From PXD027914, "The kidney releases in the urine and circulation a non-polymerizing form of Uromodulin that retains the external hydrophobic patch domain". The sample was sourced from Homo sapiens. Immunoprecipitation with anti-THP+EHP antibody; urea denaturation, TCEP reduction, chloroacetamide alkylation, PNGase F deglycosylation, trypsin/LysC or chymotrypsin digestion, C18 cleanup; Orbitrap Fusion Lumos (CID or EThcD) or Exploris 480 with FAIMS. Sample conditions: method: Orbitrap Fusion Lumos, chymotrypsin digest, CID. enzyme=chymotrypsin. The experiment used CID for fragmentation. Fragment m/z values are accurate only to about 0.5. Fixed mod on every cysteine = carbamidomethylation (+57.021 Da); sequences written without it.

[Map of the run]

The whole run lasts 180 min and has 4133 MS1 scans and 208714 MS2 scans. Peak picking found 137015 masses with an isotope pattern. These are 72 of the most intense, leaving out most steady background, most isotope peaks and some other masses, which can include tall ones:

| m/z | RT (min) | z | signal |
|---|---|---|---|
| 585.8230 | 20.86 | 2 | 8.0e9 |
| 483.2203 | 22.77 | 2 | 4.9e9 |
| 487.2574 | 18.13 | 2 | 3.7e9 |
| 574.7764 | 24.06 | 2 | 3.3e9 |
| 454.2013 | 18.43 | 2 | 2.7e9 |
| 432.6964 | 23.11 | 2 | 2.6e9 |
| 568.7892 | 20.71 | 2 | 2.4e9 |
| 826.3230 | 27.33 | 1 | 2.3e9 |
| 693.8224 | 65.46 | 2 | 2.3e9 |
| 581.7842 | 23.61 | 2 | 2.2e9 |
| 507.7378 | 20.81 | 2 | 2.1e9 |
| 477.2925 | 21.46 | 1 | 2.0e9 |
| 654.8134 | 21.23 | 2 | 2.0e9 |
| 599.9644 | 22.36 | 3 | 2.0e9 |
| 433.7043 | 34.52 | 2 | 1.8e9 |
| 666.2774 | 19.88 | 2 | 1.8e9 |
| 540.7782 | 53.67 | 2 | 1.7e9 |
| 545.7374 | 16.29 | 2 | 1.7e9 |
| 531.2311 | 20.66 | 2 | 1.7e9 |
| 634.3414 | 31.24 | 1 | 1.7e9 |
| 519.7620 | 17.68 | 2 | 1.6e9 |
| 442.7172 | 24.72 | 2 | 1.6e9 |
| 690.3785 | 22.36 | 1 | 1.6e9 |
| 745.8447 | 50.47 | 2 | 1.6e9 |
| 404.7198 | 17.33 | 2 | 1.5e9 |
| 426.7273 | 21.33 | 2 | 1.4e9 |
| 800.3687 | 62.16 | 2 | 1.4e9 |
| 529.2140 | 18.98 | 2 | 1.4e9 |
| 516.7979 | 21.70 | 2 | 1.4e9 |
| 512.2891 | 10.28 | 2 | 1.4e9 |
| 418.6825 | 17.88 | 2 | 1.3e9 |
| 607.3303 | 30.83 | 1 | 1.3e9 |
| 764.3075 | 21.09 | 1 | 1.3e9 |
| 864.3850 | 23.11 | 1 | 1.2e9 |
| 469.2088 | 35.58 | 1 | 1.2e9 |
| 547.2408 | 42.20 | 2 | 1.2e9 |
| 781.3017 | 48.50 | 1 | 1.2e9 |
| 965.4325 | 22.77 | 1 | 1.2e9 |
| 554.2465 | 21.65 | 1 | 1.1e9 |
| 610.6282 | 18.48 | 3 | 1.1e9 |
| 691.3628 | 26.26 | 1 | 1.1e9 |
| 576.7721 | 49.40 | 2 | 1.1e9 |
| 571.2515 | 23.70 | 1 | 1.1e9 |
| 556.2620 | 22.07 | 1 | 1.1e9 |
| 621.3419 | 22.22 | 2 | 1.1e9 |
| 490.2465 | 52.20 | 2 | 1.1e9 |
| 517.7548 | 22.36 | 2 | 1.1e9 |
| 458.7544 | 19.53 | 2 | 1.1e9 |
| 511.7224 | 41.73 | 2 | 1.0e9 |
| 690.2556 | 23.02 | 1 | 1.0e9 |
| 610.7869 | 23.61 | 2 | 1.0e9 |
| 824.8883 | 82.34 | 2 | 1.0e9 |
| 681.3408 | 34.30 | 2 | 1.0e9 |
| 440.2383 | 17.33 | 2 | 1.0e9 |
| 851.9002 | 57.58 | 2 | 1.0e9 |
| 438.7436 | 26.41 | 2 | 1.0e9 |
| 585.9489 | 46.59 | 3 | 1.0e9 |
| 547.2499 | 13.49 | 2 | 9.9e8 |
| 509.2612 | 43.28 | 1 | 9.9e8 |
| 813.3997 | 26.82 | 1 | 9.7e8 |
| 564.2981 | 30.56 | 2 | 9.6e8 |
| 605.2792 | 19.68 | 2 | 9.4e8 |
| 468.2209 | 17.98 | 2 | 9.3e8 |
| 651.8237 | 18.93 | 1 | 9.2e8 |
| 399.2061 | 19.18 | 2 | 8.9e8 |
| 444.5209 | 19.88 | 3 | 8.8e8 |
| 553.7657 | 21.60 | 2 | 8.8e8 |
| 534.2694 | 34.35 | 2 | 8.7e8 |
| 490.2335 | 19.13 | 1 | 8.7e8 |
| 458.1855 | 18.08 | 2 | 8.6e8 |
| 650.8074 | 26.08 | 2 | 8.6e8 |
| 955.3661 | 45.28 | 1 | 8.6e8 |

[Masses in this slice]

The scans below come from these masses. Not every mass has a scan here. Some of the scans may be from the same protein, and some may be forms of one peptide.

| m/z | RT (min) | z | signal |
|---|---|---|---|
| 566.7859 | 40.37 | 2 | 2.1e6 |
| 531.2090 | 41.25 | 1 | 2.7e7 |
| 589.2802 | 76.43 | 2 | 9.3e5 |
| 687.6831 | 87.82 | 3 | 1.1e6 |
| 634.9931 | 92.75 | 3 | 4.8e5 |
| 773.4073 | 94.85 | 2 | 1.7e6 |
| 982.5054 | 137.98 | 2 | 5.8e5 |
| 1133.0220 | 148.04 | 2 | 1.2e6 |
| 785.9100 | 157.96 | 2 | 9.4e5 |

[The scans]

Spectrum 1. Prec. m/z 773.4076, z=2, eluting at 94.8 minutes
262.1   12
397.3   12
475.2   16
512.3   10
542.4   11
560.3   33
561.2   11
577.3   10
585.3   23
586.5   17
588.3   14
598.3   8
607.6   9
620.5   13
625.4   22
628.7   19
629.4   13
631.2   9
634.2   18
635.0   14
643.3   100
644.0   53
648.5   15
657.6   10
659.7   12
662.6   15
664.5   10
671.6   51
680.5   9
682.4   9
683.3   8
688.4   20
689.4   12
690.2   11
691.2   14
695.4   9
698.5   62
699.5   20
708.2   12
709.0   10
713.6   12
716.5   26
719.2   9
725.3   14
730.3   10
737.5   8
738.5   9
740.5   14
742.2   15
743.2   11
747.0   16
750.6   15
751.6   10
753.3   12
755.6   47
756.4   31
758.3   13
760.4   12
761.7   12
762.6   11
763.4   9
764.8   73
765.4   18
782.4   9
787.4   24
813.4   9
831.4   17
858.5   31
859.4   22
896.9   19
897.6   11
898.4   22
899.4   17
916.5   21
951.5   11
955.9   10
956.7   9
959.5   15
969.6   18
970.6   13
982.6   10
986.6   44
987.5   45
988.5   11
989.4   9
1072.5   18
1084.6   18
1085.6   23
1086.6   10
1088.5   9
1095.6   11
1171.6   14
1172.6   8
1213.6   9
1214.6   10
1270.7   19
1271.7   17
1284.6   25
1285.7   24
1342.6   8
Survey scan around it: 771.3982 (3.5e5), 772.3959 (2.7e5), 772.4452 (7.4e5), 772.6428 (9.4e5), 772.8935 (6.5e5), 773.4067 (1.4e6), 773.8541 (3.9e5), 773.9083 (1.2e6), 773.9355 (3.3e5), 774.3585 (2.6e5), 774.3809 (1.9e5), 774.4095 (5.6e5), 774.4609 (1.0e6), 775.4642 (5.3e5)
Best match: FQGQVKPIADSLGW - 99%
Source protein: Glutamyl aminopeptidase (ENPEP, Q07075)
Ion assignments: 262.1: y2+, 542.4: b5-H2O+, 560.3: b5+, 561.2: b5+ M+1, 577.3: y5+, 648.5: y6+, 671.6: b13++, 688.4: b6+, 764.8: parent-H2O++, 858.5: y8+, 859.4: y8+ M+1, 951.5: b9-H2O+, 969.6: b9+, 970.6: b9+ M+1, 986.6: y9+, 1084.6: b10+, 1085.6: y10+, 1086.6: y10+ M+1, 1171.6: b11+, 1172.6: b11+ M+1, 1213.6: y11+, 1270.7: y12+, 1271.7: y12+ M+1, 1284.6: b12+, 1285.7: b12+ M+1

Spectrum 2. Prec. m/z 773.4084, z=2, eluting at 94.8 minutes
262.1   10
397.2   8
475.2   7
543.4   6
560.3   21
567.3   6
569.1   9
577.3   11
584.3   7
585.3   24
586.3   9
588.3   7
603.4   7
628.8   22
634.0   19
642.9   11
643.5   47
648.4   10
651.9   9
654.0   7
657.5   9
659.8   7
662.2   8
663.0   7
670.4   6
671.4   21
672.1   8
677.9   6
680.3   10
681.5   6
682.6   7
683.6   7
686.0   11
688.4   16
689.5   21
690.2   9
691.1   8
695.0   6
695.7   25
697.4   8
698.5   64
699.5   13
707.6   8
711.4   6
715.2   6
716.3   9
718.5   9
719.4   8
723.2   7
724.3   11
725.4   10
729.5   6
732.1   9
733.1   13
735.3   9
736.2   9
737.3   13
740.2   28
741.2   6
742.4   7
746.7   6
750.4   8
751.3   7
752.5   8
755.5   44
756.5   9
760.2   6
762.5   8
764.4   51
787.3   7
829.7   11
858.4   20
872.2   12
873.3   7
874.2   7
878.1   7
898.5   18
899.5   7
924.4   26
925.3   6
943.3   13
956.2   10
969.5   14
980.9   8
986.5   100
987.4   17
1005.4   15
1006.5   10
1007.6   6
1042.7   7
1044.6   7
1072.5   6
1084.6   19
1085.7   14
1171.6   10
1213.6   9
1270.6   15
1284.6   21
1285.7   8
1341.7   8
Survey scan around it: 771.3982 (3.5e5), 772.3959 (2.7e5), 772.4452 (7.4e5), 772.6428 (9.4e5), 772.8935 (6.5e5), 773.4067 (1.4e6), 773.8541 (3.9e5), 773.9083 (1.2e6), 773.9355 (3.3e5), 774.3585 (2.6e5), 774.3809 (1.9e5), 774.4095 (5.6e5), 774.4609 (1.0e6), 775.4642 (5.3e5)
The same precursor as scan 1 and at about the same time. Shared peaks include that scan's b12+, y2+, y5+, y6+, y8+, y9+, y11+ and y12+.
Best match: FQGQVKPIADSLGW - 99%
Source protein: Glutamyl aminopeptidase (ENPEP, Q07075)
Ion assignments: 262.1: y2+, 560.3: b5+, 577.3: y5+, 648.4: y6+, 670.4: b6-H2O+, 671.4: b6-NH3+ or b13++, 688.4: b6+, 764.4: parent-H2O++, 858.4: y8+, 898.5: b8+, 899.5: b8+ M+1, 969.5: b9+, 986.5: y9+, 987.4: y9+ M+1, 1084.6: b10+, 1171.6: b11+, 1213.6: y11+, 1270.6: y12+, 1284.6: b12+, 1285.7: b12+ M+1, 1341.7: b13+

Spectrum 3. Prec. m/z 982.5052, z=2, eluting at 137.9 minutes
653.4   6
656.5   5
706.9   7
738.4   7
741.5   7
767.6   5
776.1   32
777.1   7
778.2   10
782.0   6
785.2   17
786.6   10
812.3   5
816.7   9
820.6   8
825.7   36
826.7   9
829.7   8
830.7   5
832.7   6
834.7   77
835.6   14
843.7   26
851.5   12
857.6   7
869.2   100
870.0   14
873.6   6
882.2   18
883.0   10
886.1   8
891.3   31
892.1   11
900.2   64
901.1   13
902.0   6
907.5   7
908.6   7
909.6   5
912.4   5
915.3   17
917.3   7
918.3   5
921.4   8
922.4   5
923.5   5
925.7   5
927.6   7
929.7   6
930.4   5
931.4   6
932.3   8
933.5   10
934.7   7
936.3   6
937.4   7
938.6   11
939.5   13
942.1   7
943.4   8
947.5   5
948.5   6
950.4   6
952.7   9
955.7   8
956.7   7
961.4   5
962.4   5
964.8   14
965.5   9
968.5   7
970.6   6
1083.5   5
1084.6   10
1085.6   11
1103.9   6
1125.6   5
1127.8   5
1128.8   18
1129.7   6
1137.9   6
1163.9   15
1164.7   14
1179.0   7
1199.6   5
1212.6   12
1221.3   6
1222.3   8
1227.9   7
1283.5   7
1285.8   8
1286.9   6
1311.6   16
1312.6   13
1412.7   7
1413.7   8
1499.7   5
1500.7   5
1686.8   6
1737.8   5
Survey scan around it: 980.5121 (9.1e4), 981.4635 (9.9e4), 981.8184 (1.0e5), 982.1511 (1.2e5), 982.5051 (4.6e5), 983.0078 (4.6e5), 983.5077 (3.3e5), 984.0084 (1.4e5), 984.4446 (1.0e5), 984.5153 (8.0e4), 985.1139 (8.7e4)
Best match: NIPVKWTEDN[+0.9840]ITSSVLF - 95%
Source protein: Glutamyl aminopeptidase (ENPEP, Q07075)
Ion assignments: 653.4: y6+, 738.4: b6+, 843.7: b15++, 869.2: y15++, 900.2: b16++, 968.5: b8+, 1083.5: b9+, 1125.6: y10+, 1311.6: b11+, 1312.6: b11+ M+1, 1499.7: b13+, 1500.7: b13+ M+1

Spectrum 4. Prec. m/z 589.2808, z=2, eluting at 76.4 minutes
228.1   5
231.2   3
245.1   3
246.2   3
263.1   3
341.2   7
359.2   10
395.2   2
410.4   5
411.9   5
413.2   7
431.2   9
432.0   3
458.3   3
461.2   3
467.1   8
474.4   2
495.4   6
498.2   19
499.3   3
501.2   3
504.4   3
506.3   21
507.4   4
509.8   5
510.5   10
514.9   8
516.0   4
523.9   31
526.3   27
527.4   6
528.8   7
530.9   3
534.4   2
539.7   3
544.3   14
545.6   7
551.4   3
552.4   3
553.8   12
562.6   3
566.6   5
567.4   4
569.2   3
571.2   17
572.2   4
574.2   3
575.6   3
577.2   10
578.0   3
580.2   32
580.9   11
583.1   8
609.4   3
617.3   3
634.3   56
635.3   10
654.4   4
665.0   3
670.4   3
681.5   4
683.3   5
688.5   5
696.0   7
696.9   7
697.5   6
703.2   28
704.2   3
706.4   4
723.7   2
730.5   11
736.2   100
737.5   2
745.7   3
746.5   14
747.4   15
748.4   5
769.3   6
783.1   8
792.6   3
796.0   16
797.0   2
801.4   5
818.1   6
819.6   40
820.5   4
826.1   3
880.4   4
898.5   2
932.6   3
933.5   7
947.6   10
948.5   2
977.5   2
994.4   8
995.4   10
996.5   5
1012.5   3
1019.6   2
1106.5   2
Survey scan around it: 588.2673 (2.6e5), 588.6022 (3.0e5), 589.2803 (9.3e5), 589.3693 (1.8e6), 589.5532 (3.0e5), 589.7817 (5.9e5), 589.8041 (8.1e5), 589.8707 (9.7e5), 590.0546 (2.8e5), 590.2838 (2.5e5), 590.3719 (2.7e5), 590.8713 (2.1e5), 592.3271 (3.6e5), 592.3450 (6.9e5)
Best match: EDWIKPENF - 99%
Source protein: Glutamyl aminopeptidase (ENPEP, Q07075)
Ion assignments: 245.1: b2+, 263.1: y2-NH3+, 413.2: b3-H2O+, 431.2: b3+, 432.0: b3+ M+1, 506.3: y4+, 507.4: y4+ M+1, 526.3: b4-H2O+, 527.4: b4-H2O+ M+1, 544.3: b4+, 580.2: parent-H2O++, 634.3: y5+, 635.3: y5+ M+1, 654.4: b5-H2O+, 730.5: y6-NH3+, 747.4: y6+, 748.4: y6+ M+1, 880.4: b7-H2O+, 898.5: b7+, 933.5: y7+, 994.4: b8-H2O+, 995.4: b8-NH3+, 996.5: b8-NH3+ M+1, 1012.5: b8+

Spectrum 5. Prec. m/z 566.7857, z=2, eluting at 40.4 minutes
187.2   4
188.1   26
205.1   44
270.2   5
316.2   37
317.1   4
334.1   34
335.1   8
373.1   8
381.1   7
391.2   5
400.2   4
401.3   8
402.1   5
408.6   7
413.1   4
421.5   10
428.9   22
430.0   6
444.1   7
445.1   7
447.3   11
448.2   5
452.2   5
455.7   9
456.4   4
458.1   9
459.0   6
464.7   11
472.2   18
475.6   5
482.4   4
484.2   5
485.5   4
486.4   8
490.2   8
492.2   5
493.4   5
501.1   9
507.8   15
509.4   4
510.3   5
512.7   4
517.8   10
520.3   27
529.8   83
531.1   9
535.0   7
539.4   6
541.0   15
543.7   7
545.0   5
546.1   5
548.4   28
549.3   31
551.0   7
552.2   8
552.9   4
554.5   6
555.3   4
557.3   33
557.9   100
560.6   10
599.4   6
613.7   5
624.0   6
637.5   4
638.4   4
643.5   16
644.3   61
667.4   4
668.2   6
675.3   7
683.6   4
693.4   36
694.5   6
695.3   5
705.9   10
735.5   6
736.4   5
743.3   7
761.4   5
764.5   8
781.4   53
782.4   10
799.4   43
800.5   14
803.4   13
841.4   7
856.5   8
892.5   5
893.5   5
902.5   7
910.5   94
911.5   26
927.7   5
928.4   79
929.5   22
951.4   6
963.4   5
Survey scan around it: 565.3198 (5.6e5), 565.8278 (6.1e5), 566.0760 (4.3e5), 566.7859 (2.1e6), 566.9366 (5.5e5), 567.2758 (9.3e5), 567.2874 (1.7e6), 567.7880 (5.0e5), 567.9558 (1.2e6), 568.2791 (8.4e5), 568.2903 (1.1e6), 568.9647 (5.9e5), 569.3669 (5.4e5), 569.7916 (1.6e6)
Best match: ETVKNNIEW - 95%
Source protein: Glutamyl aminopeptidase (ENPEP, Q07075)
Ion assignments: 188.1: y1-NH3+, 205.1: y1+, 316.2: y2-H2O+, 334.1: y2+, 447.3: y3+, 448.2: y3+ M+1, 458.1: b4+, 464.7: b8++, 557.9: parent-H2O++, 668.2: b6-H2O+, 675.3: y5+, 781.4: b7-H2O+, 799.4: b7+, 800.5: b7+ M+1, 803.4: y6+, 902.5: y7+, 910.5: b8-H2O+, 928.4: b8+, 929.5: b8+ M+1

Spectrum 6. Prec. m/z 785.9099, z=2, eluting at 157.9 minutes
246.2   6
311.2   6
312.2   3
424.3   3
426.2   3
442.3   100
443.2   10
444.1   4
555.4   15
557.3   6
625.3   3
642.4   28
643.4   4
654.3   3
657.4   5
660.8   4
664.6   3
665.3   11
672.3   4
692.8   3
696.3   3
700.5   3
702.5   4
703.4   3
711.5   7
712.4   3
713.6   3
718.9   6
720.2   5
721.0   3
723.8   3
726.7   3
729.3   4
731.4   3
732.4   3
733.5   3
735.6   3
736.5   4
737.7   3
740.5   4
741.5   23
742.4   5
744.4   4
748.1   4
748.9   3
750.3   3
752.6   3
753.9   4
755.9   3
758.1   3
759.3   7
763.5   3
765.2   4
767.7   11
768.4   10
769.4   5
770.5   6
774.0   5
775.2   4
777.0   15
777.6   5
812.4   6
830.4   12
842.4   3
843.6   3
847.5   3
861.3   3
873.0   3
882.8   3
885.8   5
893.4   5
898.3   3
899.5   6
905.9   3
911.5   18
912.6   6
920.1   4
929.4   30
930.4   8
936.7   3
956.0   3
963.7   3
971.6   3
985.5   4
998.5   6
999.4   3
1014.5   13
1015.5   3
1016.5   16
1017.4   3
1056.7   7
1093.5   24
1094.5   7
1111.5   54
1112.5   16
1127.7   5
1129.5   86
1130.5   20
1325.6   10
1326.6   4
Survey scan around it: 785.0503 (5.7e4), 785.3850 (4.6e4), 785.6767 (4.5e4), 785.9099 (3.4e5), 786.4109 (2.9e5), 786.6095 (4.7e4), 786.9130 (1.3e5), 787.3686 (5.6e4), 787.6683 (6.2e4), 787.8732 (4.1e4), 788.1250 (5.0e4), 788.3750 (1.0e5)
Best match: EQWLN[+0.9840]GTVSLPVNL - 99%
Source protein: Glutamyl aminopeptidase (ENPEP, Q07075)
Ion assignments: 246.2: y2+, 424.3: y4-H2O+, 426.2: b3-H2O+, 442.3: y4+, 443.2: y4+ M+1, 555.4: y5+, 557.3: b4+, 625.3: y6-NH3+, 642.4: y6+, 643.4: y6+ M+1, 654.3: b5-H2O+, 672.3: b5+, 729.3: b6+, 741.5: y7+, 742.4: y7+ M+1, 777.0: parent-H2O++, 812.4: b7-H2O+, 830.4: b7+, 899.5: y9+, 911.5: b8-H2O+, 912.6: b8-H2O+ M+1, 929.4: b8+, 930.4: b8+ M+1, 998.5: b9-H2O+, 1014.5: y10+, 1015.5: y10+ M+1, 1016.5: b9+, 1017.4: b9+ M+1, 1111.5: b10-H2O+, 1127.7: y11+, 1129.5: b10+, 1130.5: b10+ M+1, 1325.6: b12+, 1326.6: b12+ M+1

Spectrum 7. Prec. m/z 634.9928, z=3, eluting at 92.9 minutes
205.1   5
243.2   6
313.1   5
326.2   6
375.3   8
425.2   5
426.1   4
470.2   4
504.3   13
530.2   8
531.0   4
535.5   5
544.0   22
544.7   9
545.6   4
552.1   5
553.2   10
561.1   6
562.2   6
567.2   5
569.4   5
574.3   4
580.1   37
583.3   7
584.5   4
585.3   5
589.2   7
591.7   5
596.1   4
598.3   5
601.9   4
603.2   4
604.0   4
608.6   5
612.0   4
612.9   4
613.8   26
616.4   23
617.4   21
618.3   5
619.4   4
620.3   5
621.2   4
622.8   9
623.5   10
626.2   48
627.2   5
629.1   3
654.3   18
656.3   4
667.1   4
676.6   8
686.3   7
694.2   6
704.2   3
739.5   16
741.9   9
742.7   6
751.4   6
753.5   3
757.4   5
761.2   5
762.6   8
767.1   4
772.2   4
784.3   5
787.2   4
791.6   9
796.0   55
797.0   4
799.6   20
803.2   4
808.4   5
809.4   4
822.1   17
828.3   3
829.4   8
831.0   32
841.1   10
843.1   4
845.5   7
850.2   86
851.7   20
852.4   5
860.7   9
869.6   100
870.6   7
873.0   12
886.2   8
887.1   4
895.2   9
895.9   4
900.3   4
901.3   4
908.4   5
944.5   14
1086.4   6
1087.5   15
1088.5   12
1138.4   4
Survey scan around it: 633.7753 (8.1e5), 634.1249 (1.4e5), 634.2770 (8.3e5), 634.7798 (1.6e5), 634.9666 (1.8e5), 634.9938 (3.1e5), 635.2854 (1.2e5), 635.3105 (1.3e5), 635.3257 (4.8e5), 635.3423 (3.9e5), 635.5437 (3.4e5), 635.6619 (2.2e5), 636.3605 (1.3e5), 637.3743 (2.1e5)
Best match: LEEASRLPVKEVMDTW - 99%
Source protein: Glutamyl aminopeptidase (ENPEP, Q07075)
Ion assignments: 205.1: y1+, 243.2: b2+, 425.2: b4-H2O+, 504.3: y8++, 530.2: b5+, 544.0: y9-H2O++, 552.1: y4+, 553.2: y9++ or b10-H2O++, 676.6: b12++, 686.3: b6+, 741.9: b13++, 799.6: b14++ or b7+, 822.1: y14-H2O++, 831.0: y14++, 841.1: b15-H2O++, 850.2: b15++, 908.4: y7+, 1087.5: y9-NH3+, 1088.5: y9-NH3+ M+1

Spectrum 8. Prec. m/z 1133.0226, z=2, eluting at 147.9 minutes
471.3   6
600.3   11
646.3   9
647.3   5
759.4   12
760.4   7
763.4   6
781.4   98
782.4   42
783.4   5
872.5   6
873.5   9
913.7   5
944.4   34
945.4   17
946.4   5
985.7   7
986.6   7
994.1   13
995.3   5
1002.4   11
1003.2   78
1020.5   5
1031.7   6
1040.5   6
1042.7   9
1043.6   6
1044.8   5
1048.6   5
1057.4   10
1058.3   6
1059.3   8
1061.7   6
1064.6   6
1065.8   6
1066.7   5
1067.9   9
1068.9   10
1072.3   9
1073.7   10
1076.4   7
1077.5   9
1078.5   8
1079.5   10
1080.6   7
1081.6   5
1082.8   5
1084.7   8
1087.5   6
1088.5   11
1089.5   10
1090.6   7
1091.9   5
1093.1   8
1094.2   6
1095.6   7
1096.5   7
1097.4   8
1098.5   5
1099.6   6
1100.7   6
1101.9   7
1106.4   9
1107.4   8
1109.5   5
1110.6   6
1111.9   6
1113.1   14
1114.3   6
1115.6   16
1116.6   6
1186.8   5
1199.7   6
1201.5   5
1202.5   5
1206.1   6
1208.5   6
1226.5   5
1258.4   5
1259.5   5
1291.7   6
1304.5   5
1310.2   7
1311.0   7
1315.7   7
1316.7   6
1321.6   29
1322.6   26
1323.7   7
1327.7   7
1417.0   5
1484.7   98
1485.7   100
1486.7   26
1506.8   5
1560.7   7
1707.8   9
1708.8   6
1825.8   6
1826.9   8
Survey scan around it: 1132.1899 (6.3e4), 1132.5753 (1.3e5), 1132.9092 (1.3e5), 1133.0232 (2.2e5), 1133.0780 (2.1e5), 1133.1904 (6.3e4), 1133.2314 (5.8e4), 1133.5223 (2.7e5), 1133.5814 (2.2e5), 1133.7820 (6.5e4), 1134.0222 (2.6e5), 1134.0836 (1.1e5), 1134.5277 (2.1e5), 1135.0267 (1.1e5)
Best match: IISMFEDDKELYPMIEEY - 90%
Source protein: Glutamyl aminopeptidase (ENPEP, Q07075)
Ion assignments: 763.4: y6-H2O+, 781.4: y6+, 782.4: y6+ M+1, 944.4: y7+, 945.4: y7+ M+1, 1042.7: b17++, 1057.4: y8+, 1058.3: y8+ M+1, 1079.5: b9+, 1080.6: b9+ M+1, 1208.5: b10+, 1321.6: b11+, 1322.6: b11+ M+1, 1484.7: b12+, 1485.7: b12+ M+1, 1825.8: b15+

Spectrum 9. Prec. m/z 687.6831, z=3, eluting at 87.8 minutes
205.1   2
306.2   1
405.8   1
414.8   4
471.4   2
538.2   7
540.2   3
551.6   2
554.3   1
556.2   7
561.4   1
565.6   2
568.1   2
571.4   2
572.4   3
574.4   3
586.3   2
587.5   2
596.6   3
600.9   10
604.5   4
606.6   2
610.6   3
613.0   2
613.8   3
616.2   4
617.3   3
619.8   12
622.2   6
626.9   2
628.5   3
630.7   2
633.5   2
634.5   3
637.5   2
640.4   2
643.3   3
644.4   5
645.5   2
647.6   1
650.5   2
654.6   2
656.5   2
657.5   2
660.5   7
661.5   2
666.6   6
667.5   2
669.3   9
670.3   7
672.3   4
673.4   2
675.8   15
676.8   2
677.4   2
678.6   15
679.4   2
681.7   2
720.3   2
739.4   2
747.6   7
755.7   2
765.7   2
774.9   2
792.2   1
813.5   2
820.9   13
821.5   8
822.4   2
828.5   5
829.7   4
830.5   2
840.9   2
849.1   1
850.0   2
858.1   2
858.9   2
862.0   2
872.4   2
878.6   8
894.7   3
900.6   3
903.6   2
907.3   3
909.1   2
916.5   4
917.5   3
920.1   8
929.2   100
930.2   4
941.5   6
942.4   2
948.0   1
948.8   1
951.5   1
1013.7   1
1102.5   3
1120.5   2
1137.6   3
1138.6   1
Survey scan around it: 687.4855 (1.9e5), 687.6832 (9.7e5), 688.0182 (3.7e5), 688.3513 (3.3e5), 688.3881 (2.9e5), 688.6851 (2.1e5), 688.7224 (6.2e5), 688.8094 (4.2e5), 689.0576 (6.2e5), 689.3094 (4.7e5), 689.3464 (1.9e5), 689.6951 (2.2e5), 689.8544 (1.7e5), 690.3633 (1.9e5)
Best match: AALEEASRLPVKEVM[+15.9949]DTW - 99%
Source protein: Glutamyl aminopeptidase (ENPEP, Q07075)
Ion assignments: 471.4: b9++, 619.8: b17+++, 633.5: b12++, 672.3: b7+, 673.4: b7+ M+1, 747.6: b14++, 820.9: b15++, 828.5: b8+, 878.6: b16++, 903.6: y15++, 929.2: b17++, 941.5: b9+, 942.4: b9+ M+1, 1120.5: y9+, 1137.6: b11+, 1138.6: b11+ M+1

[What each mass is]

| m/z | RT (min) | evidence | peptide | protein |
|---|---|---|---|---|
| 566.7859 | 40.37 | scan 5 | ETVKNNIEW | ENPEP |
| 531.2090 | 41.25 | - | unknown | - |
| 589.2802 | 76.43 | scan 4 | EDWIKPENF | ENPEP |
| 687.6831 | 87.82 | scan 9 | AALEEASRLPVKEVM[+15.9949]DTW | ENPEP |
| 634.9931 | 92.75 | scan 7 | LEEASRLPVKEVMDTW | ENPEP |
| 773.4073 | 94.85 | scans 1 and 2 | FQGQVKPIADSLGW | ENPEP |
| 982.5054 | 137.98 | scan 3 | NIPVKWTEDN[+0.9840]ITSSVLF | ENPEP |
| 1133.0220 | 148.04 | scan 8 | IISMFEDDKELYPMIEEY | ENPEP |
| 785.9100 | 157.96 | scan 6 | EQWLN[+0.9840]GTVSLPVNL | ENPEP |

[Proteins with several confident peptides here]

- Scans 1, 2, 3, 4, 5, 6, 7, 8 and 9: 8 peptides of Glutamyl aminopeptidase (ENPEP, Q07075). These scans cover residues 490-498, 521-538, 580-596, 702-733, 769-782 and 930-938 of its 957 residues.